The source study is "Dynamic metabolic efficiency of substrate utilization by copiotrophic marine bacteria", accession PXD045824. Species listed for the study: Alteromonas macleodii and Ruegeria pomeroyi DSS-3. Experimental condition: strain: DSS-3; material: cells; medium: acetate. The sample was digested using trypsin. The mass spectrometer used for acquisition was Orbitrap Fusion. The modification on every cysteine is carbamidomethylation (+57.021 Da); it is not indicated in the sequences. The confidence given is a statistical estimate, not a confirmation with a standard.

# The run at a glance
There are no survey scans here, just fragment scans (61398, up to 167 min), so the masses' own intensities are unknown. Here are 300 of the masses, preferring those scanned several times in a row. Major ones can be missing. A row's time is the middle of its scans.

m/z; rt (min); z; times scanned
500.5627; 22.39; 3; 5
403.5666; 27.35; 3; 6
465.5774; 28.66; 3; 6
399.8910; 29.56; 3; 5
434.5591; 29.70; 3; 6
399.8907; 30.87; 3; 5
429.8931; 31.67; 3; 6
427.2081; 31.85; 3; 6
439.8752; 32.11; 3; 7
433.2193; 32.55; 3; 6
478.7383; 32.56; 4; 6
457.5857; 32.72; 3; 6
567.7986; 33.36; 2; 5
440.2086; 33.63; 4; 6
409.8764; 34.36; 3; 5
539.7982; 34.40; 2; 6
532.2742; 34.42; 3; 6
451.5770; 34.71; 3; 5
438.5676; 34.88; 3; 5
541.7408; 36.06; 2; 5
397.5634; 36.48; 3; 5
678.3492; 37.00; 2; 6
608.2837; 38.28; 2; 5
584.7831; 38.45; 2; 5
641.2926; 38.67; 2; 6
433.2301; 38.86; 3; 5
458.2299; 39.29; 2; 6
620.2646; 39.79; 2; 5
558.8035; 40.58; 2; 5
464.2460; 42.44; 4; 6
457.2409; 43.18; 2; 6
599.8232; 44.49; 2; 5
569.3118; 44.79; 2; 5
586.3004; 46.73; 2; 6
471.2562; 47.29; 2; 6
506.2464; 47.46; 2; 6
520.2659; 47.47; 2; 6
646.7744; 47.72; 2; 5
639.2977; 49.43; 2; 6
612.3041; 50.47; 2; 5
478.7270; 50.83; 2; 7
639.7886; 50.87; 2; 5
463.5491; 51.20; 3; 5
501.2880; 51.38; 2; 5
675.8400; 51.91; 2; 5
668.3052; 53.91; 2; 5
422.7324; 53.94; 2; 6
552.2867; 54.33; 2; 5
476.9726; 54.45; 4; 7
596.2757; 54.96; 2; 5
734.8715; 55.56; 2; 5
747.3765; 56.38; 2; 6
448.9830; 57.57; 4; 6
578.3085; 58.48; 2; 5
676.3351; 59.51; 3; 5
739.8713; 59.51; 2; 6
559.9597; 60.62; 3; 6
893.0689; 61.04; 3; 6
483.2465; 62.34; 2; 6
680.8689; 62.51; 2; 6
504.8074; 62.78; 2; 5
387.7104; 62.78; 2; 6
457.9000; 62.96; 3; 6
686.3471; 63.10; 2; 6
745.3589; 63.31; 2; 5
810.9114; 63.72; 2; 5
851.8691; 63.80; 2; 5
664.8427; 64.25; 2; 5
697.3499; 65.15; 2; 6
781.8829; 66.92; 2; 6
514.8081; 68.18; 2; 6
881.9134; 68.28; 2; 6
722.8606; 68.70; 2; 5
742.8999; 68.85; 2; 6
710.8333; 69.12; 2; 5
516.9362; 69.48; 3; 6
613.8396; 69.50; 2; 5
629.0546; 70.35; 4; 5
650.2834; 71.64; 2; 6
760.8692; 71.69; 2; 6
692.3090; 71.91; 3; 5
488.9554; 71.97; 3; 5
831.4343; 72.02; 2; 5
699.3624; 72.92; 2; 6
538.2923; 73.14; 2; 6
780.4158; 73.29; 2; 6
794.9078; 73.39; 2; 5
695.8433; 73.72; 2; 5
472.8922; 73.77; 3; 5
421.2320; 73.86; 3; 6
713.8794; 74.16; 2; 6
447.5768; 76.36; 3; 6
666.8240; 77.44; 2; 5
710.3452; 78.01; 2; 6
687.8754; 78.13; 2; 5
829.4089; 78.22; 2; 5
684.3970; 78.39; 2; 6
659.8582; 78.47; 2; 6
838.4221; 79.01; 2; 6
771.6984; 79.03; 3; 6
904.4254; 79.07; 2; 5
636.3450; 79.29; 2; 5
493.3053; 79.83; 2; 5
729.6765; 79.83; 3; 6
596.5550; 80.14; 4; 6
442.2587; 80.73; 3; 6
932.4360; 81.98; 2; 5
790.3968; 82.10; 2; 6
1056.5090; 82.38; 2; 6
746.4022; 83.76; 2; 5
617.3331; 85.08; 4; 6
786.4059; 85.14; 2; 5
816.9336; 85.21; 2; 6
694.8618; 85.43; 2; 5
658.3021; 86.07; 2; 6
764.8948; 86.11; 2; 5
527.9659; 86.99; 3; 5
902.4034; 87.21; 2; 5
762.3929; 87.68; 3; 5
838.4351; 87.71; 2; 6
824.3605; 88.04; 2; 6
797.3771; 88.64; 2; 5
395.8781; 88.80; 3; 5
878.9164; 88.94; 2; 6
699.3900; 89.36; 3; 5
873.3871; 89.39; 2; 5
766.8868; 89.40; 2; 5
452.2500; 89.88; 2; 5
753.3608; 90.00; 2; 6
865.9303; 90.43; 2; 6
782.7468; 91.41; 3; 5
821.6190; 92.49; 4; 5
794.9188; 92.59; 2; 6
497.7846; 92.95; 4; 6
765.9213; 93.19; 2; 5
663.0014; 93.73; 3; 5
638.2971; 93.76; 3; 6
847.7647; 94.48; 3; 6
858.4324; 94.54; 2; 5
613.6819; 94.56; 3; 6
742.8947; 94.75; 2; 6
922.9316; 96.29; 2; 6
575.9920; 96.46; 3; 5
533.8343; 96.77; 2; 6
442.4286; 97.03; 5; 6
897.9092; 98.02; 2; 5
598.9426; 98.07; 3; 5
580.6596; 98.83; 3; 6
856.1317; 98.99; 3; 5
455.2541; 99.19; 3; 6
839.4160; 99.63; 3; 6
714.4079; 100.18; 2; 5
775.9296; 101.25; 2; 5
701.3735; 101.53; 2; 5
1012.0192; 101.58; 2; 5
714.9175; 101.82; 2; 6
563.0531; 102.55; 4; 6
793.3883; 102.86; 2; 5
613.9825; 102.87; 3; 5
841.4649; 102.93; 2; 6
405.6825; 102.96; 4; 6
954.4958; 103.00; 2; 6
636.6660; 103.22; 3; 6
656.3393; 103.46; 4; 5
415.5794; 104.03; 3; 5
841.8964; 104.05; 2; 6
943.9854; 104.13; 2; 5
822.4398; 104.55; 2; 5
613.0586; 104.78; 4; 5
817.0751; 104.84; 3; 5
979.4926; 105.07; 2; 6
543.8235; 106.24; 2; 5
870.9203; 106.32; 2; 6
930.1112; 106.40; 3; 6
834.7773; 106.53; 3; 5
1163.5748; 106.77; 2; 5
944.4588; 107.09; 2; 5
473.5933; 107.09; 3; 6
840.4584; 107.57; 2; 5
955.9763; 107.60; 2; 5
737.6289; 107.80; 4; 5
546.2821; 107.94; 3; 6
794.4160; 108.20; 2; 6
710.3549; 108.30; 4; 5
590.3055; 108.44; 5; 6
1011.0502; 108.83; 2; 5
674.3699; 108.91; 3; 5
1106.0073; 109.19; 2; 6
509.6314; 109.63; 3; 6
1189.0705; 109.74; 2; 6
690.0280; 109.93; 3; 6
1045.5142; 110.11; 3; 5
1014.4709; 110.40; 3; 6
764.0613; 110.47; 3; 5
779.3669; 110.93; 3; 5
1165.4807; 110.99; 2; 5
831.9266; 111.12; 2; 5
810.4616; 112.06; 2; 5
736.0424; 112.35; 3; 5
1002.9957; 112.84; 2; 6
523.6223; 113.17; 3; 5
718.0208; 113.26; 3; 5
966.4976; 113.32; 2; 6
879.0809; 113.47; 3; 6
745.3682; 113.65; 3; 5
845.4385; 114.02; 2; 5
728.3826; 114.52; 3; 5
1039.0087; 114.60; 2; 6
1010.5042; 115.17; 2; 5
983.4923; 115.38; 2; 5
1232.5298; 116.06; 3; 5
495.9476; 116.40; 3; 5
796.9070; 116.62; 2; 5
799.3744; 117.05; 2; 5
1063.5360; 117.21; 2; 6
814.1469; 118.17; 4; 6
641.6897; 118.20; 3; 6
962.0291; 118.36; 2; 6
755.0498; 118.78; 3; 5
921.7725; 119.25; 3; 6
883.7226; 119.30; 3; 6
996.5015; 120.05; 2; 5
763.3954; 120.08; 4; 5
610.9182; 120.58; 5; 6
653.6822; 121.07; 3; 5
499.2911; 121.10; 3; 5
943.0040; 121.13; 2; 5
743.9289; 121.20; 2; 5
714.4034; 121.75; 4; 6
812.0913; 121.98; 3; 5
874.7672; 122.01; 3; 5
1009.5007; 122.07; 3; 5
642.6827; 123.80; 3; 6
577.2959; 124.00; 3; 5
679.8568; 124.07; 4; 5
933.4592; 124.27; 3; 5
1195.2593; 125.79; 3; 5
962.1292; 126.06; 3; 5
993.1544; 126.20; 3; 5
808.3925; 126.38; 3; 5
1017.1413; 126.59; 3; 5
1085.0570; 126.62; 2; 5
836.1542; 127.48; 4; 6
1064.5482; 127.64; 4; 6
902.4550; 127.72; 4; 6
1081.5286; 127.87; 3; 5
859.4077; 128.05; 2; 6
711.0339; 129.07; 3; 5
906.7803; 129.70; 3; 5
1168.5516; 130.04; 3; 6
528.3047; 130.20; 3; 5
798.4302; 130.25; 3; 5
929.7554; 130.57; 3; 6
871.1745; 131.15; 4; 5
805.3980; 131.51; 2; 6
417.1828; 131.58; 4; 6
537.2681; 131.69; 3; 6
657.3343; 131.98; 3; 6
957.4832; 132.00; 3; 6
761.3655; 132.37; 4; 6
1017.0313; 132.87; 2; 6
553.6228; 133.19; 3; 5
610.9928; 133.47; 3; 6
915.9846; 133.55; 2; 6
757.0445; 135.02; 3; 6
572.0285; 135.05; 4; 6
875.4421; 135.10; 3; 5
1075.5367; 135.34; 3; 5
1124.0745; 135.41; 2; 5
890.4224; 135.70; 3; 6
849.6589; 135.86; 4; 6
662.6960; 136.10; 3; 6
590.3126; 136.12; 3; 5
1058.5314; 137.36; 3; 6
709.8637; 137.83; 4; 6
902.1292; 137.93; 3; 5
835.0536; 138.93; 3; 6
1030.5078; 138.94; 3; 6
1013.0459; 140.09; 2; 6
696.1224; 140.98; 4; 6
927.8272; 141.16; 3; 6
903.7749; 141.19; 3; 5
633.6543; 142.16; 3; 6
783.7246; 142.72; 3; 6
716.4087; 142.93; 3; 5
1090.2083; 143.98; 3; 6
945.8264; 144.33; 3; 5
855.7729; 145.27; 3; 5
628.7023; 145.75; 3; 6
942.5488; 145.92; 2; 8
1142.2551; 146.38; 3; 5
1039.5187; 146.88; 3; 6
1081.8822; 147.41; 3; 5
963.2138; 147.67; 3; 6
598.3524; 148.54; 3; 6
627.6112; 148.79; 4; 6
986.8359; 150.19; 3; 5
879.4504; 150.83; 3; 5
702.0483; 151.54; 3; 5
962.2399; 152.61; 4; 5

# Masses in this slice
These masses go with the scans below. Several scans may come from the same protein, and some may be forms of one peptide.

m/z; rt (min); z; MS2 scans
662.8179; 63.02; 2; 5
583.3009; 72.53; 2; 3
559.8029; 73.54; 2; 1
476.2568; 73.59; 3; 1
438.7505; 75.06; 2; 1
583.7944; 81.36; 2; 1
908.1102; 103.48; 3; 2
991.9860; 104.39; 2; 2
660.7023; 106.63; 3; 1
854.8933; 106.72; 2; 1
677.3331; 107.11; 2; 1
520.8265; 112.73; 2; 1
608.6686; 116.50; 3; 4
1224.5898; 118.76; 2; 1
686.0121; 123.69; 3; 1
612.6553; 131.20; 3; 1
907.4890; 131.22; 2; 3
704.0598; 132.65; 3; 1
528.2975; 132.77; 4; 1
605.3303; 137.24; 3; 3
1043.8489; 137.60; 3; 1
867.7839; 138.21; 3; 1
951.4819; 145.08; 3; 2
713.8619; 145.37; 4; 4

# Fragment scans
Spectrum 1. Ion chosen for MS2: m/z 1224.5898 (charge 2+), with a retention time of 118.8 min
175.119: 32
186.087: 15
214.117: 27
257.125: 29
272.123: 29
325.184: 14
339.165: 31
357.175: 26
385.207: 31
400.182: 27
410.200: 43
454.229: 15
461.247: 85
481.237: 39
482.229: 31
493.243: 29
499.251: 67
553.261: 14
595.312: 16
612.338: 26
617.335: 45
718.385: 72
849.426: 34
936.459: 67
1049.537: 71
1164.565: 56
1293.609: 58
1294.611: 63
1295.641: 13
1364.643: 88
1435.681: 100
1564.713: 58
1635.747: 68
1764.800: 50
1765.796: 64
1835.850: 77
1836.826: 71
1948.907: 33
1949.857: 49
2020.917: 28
Match: none found

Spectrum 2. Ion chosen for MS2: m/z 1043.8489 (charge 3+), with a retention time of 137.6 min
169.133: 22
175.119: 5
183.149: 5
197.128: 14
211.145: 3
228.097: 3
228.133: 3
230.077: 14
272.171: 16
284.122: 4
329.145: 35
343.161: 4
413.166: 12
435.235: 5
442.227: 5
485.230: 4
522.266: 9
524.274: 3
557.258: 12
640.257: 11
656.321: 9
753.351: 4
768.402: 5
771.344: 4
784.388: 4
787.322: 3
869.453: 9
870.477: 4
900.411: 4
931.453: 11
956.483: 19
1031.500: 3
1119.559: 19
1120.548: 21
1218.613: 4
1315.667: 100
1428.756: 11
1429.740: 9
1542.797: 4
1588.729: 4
Match: NDVLDVQFPEGESGTLLPVYSTFVSYPR
Posterior probability: 99%
Source protein: Uncharacterized protein (SPO3166, Q5LNN7)
Fragment ions:
169.13: internal PV-CO
175.12: y1
183.15: internal LP-CO
197.13: internal PV
211.15: internal LP
228.13: internal VQ
230.08: b2
272.17: y2
284.12: internal PEG
329.15: b3
343.16: internal DVQ
413.17: internal PEGE
435.24: y3
442.23: b4
522.27: y4
557.26: b5
656.32: b6
768.40: y6
784.39: b7
869.45: y7
931.45: b8
956.48: y8
1218.61: y10
1315.67: y11
1428.76: y12

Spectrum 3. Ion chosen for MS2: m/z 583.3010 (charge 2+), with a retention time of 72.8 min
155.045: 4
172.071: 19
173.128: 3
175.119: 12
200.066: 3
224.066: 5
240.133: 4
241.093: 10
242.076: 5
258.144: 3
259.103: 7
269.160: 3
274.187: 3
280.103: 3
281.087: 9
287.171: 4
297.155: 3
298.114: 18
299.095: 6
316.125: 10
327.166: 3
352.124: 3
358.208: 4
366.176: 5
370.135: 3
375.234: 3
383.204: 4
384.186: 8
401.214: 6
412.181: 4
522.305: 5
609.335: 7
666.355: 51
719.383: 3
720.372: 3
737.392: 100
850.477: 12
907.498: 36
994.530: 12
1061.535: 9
Match: NGSGIAGSFTVR
Posterior probability: 99%
Source protein: Large ribosomal subunit protein bL19 (rplS, Q5LNE8)
Fragment ions:
155.05: b2-NH3
172.07: b2
175.12: y1
240.13: internal SGI-H2O
241.09: b3-H2O
242.08: b3-NH3
258.14: internal SGI
259.10: b3
274.19: y2
298.11: b4-H2O
299.10: b4-NH3
316.13: b4
358.21: y3-NH3
375.23: y3
412.18: b5-NH3
522.31: y4
609.34: y5
666.36: y6
719.38: y7-H2O
720.37: y7-NH3
737.39: y7
850.48: y8
907.50: y9
994.53: y10

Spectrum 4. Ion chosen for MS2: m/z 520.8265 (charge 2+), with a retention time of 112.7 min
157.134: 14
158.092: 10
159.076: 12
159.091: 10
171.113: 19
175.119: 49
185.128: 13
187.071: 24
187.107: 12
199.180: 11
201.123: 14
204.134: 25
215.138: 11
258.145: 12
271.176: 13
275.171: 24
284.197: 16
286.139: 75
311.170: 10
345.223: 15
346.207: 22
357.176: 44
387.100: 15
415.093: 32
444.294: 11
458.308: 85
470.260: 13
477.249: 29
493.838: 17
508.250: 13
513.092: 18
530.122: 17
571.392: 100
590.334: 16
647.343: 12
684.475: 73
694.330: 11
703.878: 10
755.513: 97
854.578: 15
Match: ADVAILGLIR
Posterior probability: 50%
Other contenders: ADVALLGLIR, probability 50%
Source protein: TrkA-C domain protein (SPO1076, Q5LUH8)
Fragment ions (top candidate):
157.13: internal AI-CO
158.09: y1-NH3
159.08: a2
171.11: internal VA
175.12: y1
185.13: internal AI
187.07: b2
258.15: a3
271.18: y2-NH3
284.20: internal VAI
286.14: b3
357.18: b4
458.31: y4
470.26: b5
571.39: y5
684.48: y6
755.51: y7
854.58: y8

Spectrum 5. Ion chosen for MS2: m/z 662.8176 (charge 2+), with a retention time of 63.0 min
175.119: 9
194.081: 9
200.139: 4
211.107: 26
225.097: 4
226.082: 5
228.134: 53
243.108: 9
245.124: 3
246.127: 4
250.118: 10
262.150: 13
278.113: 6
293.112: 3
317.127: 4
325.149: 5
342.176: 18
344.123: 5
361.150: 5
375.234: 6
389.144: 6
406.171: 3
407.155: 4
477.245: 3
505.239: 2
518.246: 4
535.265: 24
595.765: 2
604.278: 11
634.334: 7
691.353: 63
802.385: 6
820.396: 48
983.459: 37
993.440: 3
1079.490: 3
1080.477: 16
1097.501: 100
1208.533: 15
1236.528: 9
Match: VQNYEGVCISR
Posterior probability: 99%
Source protein: Large ribosomal subunit protein bL19 (rplS, Q5LNE8)
Fragment ions:
175.12: y1
200.14: a2
211.11: b2-NH3
228.13: b2
243.11: internal QN
245.12: y2-NH3
250.12: internal NY-CO
262.15: y2
278.11: internal NY
293.11: internal YE
317.13: internal GVC
325.15: b3-NH3
342.18: b3
361.15: internal CIS
375.23: y3
389.14: internal NYE-H2O
406.17: internal QNY
407.16: internal NYE
477.25: a4
505.24: b4
535.27: y4
604.28: y10-H2O++
634.33: y5
691.35: y6
802.39: y7-H2O
820.40: y7
983.46: y8
1079.49: y9-H2O
1080.48: y9-NH3
1097.50: y9
1208.53: y10-NH3

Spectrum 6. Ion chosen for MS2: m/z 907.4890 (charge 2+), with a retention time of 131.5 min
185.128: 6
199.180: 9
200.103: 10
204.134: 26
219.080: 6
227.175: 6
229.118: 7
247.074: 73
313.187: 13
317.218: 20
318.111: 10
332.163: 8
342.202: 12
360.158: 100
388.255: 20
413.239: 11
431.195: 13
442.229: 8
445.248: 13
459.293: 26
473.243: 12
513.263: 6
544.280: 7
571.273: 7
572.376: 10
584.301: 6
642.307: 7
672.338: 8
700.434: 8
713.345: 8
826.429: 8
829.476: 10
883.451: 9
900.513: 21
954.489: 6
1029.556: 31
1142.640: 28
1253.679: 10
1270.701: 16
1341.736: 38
Match: MDLIAQLEAEQIAALGK
Posterior probability: 99%
Source protein: Large ribosomal subunit protein bL19 (rplS, Q5LNE8)
Fragment ions:
185.13: internal IA
199.18: internal LI-CO
200.10: internal AQ
204.13: y2
219.08: a2
227.18: internal LI
229.12: internal DL
247.07: b2
313.19: internal IAQ
317.22: y3
332.16: a3
342.20: internal DLI
360.16: b3
388.26: y4
413.24: internal DLIA
442.23: internal AQLE
445.25: a4
459.29: y5
473.24: b4
544.28: b5
572.38: y6
672.34: b6
700.43: y7
829.48: y8
900.51: y9
1029.56: y10
1142.64: y11
1253.68: y12-NH3
1270.70: y12
1341.74: y13

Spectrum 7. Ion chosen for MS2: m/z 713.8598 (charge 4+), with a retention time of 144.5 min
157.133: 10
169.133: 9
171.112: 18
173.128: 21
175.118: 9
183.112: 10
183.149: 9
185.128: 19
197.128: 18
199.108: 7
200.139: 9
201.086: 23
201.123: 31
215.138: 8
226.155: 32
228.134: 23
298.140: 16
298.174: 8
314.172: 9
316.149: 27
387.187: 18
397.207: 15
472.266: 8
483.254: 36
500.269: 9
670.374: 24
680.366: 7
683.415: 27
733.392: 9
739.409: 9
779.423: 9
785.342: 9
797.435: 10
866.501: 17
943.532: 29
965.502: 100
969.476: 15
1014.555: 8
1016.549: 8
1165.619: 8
Match: GGGAAEAAEALAEYIAELTVPEGSPHITK
Posterior probability: 60%
Source protein: TrkA-C domain protein (SPO1076, Q5LUH8), if the peptide is right
Fragment ions:
228.13: y6+++
298.17: internal TVP
314.17: internal EAL
483.25: y9++
739.41: y7
785.34: b10
965.50: y9
1165.62: y11

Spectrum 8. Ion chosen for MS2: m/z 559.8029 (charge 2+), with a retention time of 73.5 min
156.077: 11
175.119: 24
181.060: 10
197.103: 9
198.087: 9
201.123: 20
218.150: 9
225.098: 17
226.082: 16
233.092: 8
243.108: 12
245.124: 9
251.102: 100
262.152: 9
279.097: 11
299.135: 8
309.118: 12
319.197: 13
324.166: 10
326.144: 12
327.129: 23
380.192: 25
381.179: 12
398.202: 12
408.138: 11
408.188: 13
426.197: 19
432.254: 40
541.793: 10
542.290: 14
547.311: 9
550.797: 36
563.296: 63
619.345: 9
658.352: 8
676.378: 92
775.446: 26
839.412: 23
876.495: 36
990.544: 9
Match: QNTVLMGISR
Posterior probability: 99%
Source protein: TrkA-C domain protein (SPO1076, Q5LUH8)
Fragment ions:
175.12: y1
201.12: internal TV
225.10: b2-H2O
226.08: b2-NH3
243.11: b2
245.12: y2-NH3
262.15: y2
326.14: b3-H2O
327.13: b3-NH3
426.20: b4-NH3
432.25: y4
550.80: precursor-H2O++
563.30: y5
676.38: y6
775.45: y7
876.50: y8
990.54: y9

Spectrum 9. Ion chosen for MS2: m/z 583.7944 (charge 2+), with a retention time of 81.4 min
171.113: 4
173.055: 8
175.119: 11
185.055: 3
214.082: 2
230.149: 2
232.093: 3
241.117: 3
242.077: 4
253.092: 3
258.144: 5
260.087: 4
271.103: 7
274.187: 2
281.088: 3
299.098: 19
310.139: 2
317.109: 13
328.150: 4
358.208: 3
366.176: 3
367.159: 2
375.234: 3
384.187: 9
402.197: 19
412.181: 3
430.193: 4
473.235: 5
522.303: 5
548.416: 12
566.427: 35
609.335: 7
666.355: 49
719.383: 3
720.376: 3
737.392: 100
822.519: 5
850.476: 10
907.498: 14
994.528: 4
Relative to scan 3, the neutral mass is about 0.99 Da heavier. Shared peaks include scan 3's y3, y4, y5, y6, y7, y8, y9 and y10. Shifted by that mass: scan 3's b2 to 173.06, b3 to 260.09, b4 to 317.11.
Match: N(+0.98)GSGIAGSFTVR
Posterior probability: 98%
Source protein: Large ribosomal subunit protein bL19 (rplS, Q5LNE8)
Fragment ions:
171.11: internal GI
173.06: b2
175.12: y1
232.09: a3
242.08: b3-H2O
258.14: internal SGI
260.09: b3
274.19: y2
299.10: b4-H2O
317.11: b4
358.21: y3-NH3
375.23: y3
402.20: a5
412.18: b5-H2O
430.19: b5
522.30: y4
609.34: y5
666.36: y6
719.38: y7-H2O
737.39: y7
850.48: y8
907.50: y9
994.53: y10

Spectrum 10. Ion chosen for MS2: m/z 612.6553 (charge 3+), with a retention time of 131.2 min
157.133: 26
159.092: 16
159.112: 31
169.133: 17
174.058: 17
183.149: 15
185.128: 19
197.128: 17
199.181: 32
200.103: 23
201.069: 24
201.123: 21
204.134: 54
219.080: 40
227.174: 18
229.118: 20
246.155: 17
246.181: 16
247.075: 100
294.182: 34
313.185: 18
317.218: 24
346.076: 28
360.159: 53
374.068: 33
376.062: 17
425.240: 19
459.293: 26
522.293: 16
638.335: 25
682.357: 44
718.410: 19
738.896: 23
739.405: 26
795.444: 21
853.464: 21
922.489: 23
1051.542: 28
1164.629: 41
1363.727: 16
Against scan 6, this peptide measures about 21.98 Da heavier. Recurring here: that scan's b2, b3, y2, y3 and y5. Shifted by that mass: that scan's y9 to 922.49, y10 to 1051.54, y11 to 1164.63, y13 to 1363.73.
Match: MDLIAQLEAEQIAALGK + a sodium ion in place of a proton (+21.982 Da) (site open)
Posterior probability: 90%
Source protein: Large ribosomal subunit protein bL19 (rplS, Q5LNE8)
Fragment ions:
157.13: internal IA-CO
159.11: y3++
185.13: internal IA
199.18: internal LI-CO
200.10: internal AQ
201.12: internal DL-CO
204.13: y2
219.08: a2
227.17: internal LI
229.12: internal DL
247.08: b2
313.19: internal IAQ
317.22: y3
360.16: b3
459.29: y5
638.34: y12-NH3++
682.36: y13++
738.90: y14++
795.44: y15++
922.49: y9
1051.54: y10
1164.63: y11
1363.73: y13

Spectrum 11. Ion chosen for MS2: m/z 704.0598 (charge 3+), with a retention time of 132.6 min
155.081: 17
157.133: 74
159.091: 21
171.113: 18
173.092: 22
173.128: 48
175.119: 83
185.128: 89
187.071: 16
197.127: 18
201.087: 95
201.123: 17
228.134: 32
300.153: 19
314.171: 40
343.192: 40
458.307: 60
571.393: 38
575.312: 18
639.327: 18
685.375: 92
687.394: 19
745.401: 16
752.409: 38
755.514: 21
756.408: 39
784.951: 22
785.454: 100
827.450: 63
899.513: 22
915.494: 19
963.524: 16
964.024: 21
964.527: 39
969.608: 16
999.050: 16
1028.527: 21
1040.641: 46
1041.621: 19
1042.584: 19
Match: LAELDAEAEKADVAILGLIR
Posterior probability: 50%
Other contenders: LAELDAEAEKADVALLGLIR, probability 50%
Source protein: TrkA-C domain protein (SPO1076, Q5LUH8)
Fragment ions (top candidate):
157.13: a2
175.12: y1
185.13: b2
300.15: internal LDA
314.17: b3
458.31: y4
571.39: y5
755.51: y7
784.95: y15++
963.52: y18++
964.02: y18++ isotope
964.53: y18++ 2nd isotope
969.61: y9
999.05: y19++
1040.64: y10

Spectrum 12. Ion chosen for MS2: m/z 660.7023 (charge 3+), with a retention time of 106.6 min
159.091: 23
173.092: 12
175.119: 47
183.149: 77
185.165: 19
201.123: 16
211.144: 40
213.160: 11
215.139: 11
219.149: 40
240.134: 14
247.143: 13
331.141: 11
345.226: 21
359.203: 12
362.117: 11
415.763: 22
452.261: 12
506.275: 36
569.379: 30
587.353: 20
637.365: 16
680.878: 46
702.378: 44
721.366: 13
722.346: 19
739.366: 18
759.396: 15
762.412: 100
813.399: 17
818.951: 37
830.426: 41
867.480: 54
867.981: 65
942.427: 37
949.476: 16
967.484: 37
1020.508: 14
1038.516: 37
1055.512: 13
Match: VFPLYSTNIDSITVVRR
Posterior probability: 90%
Source protein: Large ribosomal subunit protein bL19 (rplS, Q5LNE8)
Fragment ions:
175.12: y1
219.15: a2
247.14: b2
415.76: y7++
637.37: y11++
680.88: y12++
762.41: y13++
818.95: y14++
867.48: y15++
867.98: y15++ isotope

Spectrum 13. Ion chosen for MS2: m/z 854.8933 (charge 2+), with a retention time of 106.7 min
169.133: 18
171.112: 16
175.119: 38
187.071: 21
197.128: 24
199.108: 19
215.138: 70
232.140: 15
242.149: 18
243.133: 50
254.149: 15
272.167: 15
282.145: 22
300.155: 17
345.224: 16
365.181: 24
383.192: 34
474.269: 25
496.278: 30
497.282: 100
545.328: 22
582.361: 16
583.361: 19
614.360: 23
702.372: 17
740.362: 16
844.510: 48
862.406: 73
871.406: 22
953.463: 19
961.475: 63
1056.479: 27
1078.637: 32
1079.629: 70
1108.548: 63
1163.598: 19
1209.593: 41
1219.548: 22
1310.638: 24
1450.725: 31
Match: ADDPTTFVCLDELGR
Posterior probability: 99%
Source protein: Uncharacterized protein (SPO1997, Q5LRX4)
Fragment ions:
175.12: y1
187.07: b2
232.14: y2
282.15: internal PTT-H2O
300.16: internal PTT
345.22: y3
474.27: y4
702.37: y6
862.41: y7
961.48: y8
1108.55: y9
1209.59: y10
1310.64: y11

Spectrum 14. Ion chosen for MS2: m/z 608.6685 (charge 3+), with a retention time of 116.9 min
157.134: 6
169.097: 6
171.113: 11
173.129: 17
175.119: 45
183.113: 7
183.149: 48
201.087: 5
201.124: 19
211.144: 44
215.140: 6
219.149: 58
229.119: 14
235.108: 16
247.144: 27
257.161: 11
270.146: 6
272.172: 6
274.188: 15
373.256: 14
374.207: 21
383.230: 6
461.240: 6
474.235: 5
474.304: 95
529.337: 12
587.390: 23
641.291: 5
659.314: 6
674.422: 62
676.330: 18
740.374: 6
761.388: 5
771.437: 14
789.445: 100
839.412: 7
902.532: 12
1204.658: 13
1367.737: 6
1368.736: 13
Match: VFPLYSTNIDSITVVR
Posterior probability: 99%
Source protein: Large ribosomal subunit protein bL19 (rplS, Q5LNE8)
Fragment ions:
173.13: internal SI-CO
175.12: y1
183.11: internal SI-H2O
183.15: internal PL-CO
201.12: internal SI
211.14: internal PL
215.14: internal IT
219.15: a2
229.12: internal ID
247.14: b2
257.16: y2-NH3
274.19: y2
373.26: y3
374.21: internal PLY
461.24: internal PLYS
474.30: y4
587.39: y5
674.42: y6
676.33: internal PLYSTN
771.44: y7-H2O
789.45: y7
902.53: y8
1204.66: y11

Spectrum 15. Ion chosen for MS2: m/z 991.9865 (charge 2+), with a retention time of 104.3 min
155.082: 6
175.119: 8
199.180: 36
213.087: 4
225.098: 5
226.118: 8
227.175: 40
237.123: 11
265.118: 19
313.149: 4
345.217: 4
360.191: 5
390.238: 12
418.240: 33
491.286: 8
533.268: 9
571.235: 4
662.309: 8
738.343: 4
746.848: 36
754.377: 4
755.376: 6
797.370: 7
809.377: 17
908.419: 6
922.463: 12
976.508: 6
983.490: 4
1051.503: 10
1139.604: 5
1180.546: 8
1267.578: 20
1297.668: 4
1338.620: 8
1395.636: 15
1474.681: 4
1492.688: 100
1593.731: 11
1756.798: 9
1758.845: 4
Match: LIYTPGASEELFEDGSVR
Posterior probability: 99%
Source protein: Uncharacterized protein (SPO3166, Q5LNN7)
Fragment ions:
155.08: internal PG
175.12: y1
199.18: a2
226.12: internal PGA
227.18: b2
237.12: internal YT-CO
265.12: internal YT
313.15: internal PGAS
390.24: b3
418.24: y4
491.29: b4
533.27: y5
571.24: internal PGASEE
662.31: y6
746.85: y14++
797.37: y15++
809.38: y7
922.46: y8
1051.50: y9
1180.55: y10
1267.58: y11
1338.62: y12
1395.64: y13
1474.68: y14-H2O
1492.69: y14
1593.73: y15
1756.80: y16

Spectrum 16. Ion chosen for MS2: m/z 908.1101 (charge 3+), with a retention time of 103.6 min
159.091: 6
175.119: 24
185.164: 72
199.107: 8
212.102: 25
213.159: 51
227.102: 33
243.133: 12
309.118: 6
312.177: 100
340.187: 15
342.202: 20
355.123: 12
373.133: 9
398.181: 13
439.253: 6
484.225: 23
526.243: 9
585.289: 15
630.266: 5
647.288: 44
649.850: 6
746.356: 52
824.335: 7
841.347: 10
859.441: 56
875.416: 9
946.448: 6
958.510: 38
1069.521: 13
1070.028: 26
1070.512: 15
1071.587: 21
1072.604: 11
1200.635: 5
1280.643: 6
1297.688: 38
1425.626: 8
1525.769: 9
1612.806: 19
Match: VLEAGDPNWQSGGNPELVIVYGDHR
Posterior probability: 99%
Source protein: Transcriptional regulator MraZ (mraZ, Q5LU80)
Fragment ions:
159.09: imm(W)
175.12: y1
185.16: a2
199.11: internal PE-CO
212.10: internal PN
213.16: b2
227.10: internal PE
243.13: internal LE
312.18: y2
340.19: internal PEL
342.20: b3
373.13: internal EAGD
398.18: internal PNW
439.25: internal PELV
484.23: y4
526.24: internal PNWQ
585.29: b6
630.27: y5-NH3
647.29: y5
746.36: y6
859.44: y7
958.51: y8
1069.52: y19++
1070.03: y19++ isotope
1071.59: y9
1200.64: y10
1297.69: y11
1425.63: b14
1525.77: y14
1612.81: y15

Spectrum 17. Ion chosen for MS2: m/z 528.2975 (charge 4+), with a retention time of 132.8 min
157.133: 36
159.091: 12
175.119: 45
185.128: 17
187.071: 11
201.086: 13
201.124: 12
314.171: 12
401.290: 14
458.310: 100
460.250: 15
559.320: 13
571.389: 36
Match: LAELDAEAEKADVAILGLIR
Posterior probability: 45%
Other contenders: LAELDAEAEKADVALLGLIR, probability 45%
Source protein: TrkA-C domain protein (SPO1076, Q5LUH8)
Fragment ions (top candidate):
157.13: a2
175.12: y1
185.13: b2
187.07: internal DA
201.09: internal AE
314.17: b3
401.29: y3
458.31: y4
571.39: y5

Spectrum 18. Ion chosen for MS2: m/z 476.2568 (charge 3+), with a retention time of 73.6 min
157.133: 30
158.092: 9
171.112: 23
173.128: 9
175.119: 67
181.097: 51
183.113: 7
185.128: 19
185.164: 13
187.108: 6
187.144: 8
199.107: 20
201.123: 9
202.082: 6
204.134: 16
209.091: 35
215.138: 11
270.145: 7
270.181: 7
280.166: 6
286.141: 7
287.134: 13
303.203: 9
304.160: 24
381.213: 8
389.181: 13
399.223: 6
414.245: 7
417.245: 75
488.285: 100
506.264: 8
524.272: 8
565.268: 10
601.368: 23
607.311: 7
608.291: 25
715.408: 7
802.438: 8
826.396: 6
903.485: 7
Match: EPPTVTSNLAIER
Posterior probability: 99%
Source protein: Uncharacterized protein (SPO3166, Q5LNN7)
Fragment ions:
157.13: internal LA-CO
158.09: y1-NH3
173.13: internal TV-CO
175.12: y1
183.11: internal TV-H2O
185.13: internal LA
199.11: a2
201.12: internal TV
202.08: internal SN
209.09: b2-H2O
287.13: y2-NH3
304.16: y2
399.22: internal PTVT
417.25: y3
488.29: y4
506.26: b5-H2O
524.27: b5
601.37: y5
607.31: b6-H2O
715.41: y6
802.44: y7
826.40: b8
903.49: y8

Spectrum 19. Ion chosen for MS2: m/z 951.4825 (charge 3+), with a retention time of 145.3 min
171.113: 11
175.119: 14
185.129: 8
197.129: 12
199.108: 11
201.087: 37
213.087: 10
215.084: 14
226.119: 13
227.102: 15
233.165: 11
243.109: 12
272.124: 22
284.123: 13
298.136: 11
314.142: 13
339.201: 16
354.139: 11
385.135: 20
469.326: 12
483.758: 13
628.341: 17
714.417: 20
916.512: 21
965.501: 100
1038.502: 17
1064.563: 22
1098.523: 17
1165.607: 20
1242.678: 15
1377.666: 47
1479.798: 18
Match: GGGAAEAAEALAEYIAELTVPEGSPHITK
Posterior probability: 60%
Source protein: TrkA-C domain protein (SPO1076, Q5LUH8), if the peptide is right
Fragment ions:
243.11: b4
272.12: internal AAE
284.12: internal PEG
314.14: b5
965.50: y9
1064.56: y10
1098.52: b13
1165.61: y11

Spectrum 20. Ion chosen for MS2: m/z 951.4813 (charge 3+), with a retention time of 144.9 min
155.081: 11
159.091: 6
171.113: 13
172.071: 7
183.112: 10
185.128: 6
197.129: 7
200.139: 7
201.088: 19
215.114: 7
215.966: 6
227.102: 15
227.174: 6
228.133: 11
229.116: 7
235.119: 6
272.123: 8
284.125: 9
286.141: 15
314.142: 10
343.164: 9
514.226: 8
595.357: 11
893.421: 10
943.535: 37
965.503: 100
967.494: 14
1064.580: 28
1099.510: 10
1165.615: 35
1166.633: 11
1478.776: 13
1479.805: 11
Match: GGGAAEAAEALAEYIAELTVPEGSPHITK
Posterior probability: 90%
Source protein: TrkA-C domain protein (SPO1076, Q5LUH8)
Fragment ions:
172.07: b3
185.13: internal AL
197.13: internal VP
201.09: internal AE
227.10: internal PE
235.12: internal PH
272.12: internal AAE
284.13: internal PEG
314.14: b5
514.23: b7
595.36: y5
965.50: y9
1064.58: y10
1165.62: y11
1478.78: y14

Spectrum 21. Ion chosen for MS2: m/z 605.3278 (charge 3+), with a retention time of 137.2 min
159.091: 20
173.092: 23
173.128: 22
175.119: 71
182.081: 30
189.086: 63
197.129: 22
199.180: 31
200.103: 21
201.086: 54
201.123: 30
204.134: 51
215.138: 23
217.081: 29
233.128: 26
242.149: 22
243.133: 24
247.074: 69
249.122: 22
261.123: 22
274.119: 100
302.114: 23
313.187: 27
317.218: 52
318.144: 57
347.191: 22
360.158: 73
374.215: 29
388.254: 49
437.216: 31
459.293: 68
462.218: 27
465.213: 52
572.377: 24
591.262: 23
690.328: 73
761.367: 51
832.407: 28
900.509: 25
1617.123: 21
Same neutral mass as scan 6, in a different charge state, but 6 min later. Recurring here: that scan's b2, b3, y2, y3, y4, y5, y6 and y9.
Match: MDLIAQLEAEQIAALGK
Posterior probability: 99%
Source protein: Large ribosomal subunit protein bL19 (rplS, Q5LNE8)
Fragment ions:
204.13: y2
242.15: internal ALG
247.07: b2
313.19: internal IAQ
317.22: y3
360.16: b3
388.25: y4
459.29: y5
572.38: y6
900.51: y9
Probable co-eluting peptide: DTFSLLGFTAAVEDAEK, 3+, precursor 605.30. Ions: b2 217.08, y3 347.19, y4 462.22, y5 591.26, y6 690.33, y7 761.37, y8 832.41

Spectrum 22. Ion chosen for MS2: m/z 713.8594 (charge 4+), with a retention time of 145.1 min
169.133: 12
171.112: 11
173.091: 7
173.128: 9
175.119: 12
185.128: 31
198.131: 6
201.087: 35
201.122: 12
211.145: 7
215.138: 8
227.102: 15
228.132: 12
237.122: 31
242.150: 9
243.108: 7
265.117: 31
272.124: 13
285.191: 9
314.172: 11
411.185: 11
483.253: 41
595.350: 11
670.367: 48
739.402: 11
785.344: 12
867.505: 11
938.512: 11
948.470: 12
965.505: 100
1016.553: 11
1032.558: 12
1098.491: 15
Match: GGGAAEAAEALAEYIAELTVPEGSPHITK
Posterior probability: 90%
Source protein: TrkA-C domain protein (SPO1076, Q5LUH8)
Fragment ions:
228.13: y6+++
243.11: b4
272.12: internal AAE
483.25: y9++
595.35: y5
739.40: y7
785.34: b10
948.47: y9-NH3
965.51: y9
1098.49: b13

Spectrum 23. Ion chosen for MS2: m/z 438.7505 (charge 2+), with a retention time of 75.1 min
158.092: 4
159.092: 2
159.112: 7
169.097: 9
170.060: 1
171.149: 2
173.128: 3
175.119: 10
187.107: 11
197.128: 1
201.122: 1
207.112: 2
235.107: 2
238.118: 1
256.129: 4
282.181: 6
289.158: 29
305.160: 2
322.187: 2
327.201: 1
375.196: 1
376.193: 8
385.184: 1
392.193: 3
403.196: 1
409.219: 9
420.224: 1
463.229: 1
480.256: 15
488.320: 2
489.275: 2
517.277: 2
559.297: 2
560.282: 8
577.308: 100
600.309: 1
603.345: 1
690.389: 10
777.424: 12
Match: VSIPASFR
Posterior probability: 99%
Source protein: Transcriptional regulator MraZ (mraZ, Q5LU80)
Fragment ions:
158.09: y1-NH3
159.11: a2
169.10: b2-H2O
173.13: internal SI-CO
175.12: y1
187.11: b2
201.12: internal SI
207.11: internal SF-CO
235.11: internal SF
238.12: internal PAS-H2O
256.13: internal PAS
282.18: b3-H2O
289.16: y5++
305.16: y2-NH3
322.19: y2
392.19: y3-NH3
403.20: internal PASF
409.22: y3
463.23: y4-NH3
480.26: y4
559.30: y5-H2O
560.28: y5-NH3
577.31: y5
690.39: y6
777.42: y7

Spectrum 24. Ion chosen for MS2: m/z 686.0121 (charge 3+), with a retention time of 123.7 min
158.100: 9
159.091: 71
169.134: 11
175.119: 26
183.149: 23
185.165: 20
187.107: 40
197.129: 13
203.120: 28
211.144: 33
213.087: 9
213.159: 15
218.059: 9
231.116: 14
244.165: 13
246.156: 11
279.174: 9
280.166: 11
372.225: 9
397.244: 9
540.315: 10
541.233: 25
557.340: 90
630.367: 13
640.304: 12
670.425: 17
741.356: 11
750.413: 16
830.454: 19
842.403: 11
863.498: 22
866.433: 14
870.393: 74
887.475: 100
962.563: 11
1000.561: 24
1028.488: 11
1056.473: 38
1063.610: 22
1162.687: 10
Match: DRGPDVTEWLGCLPLATR
Posterior probability: 99%
Source protein: TrkA-C domain protein (SPO1076, Q5LUH8)
Fragment ions:
159.09: imm(W)
175.12: y1
213.09: internal PD
218.06: internal GC
279.17: y5++
540.32: y5-NH3
541.23: b5
557.34: y5
640.30: b6
670.43: y6
741.36: b7
830.45: y7
842.40: a8
870.39: b8
887.48: y8
1000.56: y9
1056.47: b9
Probable co-eluting peptide: LPVTVITGFLGAGK, 2+, precursor 686.91. Ions: b2 211.14, y8 750.41, y9 863.50, y10 962.56, y11 1063.61, y12 1162.69

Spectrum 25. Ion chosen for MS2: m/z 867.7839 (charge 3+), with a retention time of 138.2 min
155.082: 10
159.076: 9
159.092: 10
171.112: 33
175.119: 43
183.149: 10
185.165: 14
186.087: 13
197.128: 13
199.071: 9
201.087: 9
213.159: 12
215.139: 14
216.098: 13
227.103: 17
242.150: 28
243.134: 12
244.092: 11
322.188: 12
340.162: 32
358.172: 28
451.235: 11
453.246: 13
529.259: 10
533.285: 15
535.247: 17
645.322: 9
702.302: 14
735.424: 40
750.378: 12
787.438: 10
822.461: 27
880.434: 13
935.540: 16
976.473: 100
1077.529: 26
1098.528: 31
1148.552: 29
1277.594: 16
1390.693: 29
Match: AANTILAAGDTLVIEATPEALDEFR
Posterior probability: 90%
Source protein: TrkA-C domain protein (SPO1076, Q5LUH8)
Fragment ions:
175.12: y1
185.17: internal LV-CO
186.09: internal AN
197.13: internal TI-H2O
201.09: internal EA
213.16: internal LV
215.14: internal TI
216.10: internal NT
227.10: internal PE
243.13: internal IE
244.09: internal AGD
322.19: y2
340.16: b4-H2O
358.17: b4
451.24: y3
453.25: b5-H2O
750.38: y6
976.47: y8
1077.53: y9
1148.55: y10
1277.59: y11
1390.69: y12

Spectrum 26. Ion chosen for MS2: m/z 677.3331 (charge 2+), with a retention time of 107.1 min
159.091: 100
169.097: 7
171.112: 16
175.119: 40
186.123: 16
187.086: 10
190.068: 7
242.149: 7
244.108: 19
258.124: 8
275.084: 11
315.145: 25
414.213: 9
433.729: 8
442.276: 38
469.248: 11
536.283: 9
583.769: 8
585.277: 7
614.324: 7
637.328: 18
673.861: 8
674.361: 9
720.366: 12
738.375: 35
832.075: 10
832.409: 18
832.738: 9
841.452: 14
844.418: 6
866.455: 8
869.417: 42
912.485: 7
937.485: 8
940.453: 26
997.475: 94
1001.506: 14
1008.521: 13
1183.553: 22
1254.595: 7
Match: VAWGAMTTFVDR
Posterior probability: 99%
Source protein: L-ornithine N(alpha)-acyltransferase (SPO2489, Q5LQK0)
Fragment ions:
159.09: imm(W)
171.11: b2
175.12: y1
244.11: internal WG
258.12: internal AW
315.15: internal AWG
414.21: b4
536.28: y4
583.77: y10-NH3++
637.33: y5
720.37: y6-H2O
738.38: y6
869.42: y7
940.45: y8
997.48: y9
1183.55: y10
1254.60: y11

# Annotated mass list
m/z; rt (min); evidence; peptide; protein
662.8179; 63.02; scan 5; VQNYEGVCISR; rplS
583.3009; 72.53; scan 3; NGSGIAGSFTVR; rplS
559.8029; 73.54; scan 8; QNTVLMGISR; TrkA-C domain protein (Q5LUH8)
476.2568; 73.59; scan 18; EPPTVTSNLAIER; Uncharacterized protein (Q5LNN7)
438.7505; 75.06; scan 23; VSIPASFR; mraZ
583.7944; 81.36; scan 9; N(+0.98)GSGIAGSFTVR; rplS
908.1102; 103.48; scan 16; VLEAGDPNWQSGGNPELVIVYGDHR; mraZ
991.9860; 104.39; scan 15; LIYTPGASEELFEDGSVR; Uncharacterized protein (Q5LNN7)
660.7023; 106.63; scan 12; VFPLYSTNIDSITVVRR; rplS
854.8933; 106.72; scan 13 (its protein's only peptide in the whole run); ADDPTTFVCLDELGR; Uncharacterized protein (Q5LRX4) (rests on one peptide)
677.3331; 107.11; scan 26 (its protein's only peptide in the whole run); VAWGAMTTFVDR; L-ornithine N(alpha)-acyltransferase (Q5LQK0) (rests on one peptide)
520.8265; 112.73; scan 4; ADVAILGLIR (I or L uncertain); TrkA-C domain protein (Q5LUH8)
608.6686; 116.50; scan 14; VFPLYSTNIDSITVVR; rplS
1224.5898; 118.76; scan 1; unassigned; -
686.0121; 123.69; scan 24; DRGPDVTEWLGCLPLATR; TrkA-C domain protein (Q5LUH8)
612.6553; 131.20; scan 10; MDLIAQLEAEQIAALGK and a sodium ion in place of a proton (+21.982 Da), position not fixed by the fragments; rplS
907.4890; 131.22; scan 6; MDLIAQLEAEQIAALGK; rplS
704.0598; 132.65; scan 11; LAELDAEAEKADVAILGLIR (I or L uncertain); TrkA-C domain protein (Q5LUH8)
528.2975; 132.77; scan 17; LAELDAEAEKADVAILGLIR (I or L uncertain); TrkA-C domain protein (Q5LUH8)
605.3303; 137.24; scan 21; MDLIAQLEAEQIAALGK; rplS
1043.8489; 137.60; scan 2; NDVLDVQFPEGESGTLLPVYSTFVSYPR; Uncharacterized protein (Q5LNN7)
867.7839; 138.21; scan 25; AANTILAAGDTLVIEATPEALDEFR; TrkA-C domain protein (Q5LUH8)
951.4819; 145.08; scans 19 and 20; GGGAAEAAEALAEYIAELTVPEGSPHITK; TrkA-C domain protein (Q5LUH8)
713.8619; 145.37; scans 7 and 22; GGGAAEAAEALAEYIAELTVPEGSPHITK; TrkA-C domain protein (Q5LUH8)

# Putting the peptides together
- Scans 2, 15 and 18: 3 peptides of Uncharacterized protein (SPO3166, Q5LNN7). These scans cover residues 171-188, 196-223 and 297-309 of its 315 residues.
- Scans 3, 5, 6, 9, 10, 12, 14 and 21: 5 peptides of Large ribosomal subunit protein bL19 (rplS, Q5LNE8). These scans cover residues 1-17, 42-52, 54-65 and 76-92 of its 127 residues.
- Scans 4, 8, 11, 17, 20, 22, 24 and 25: 6 peptides of TrkA-C domain protein (SPO1076, Q5LUH8). These scans cover residues 204-232, 234-253, 262-286, 336-345 and 372-389 of its 591 residues. Scans 7 and 19 may belong here too.
- Scans 16 and 23: 2 peptides of Transcriptional regulator MraZ (mraZ, Q5LU80). These scans cover residues 19-26 and 28-52 of its 167 residues.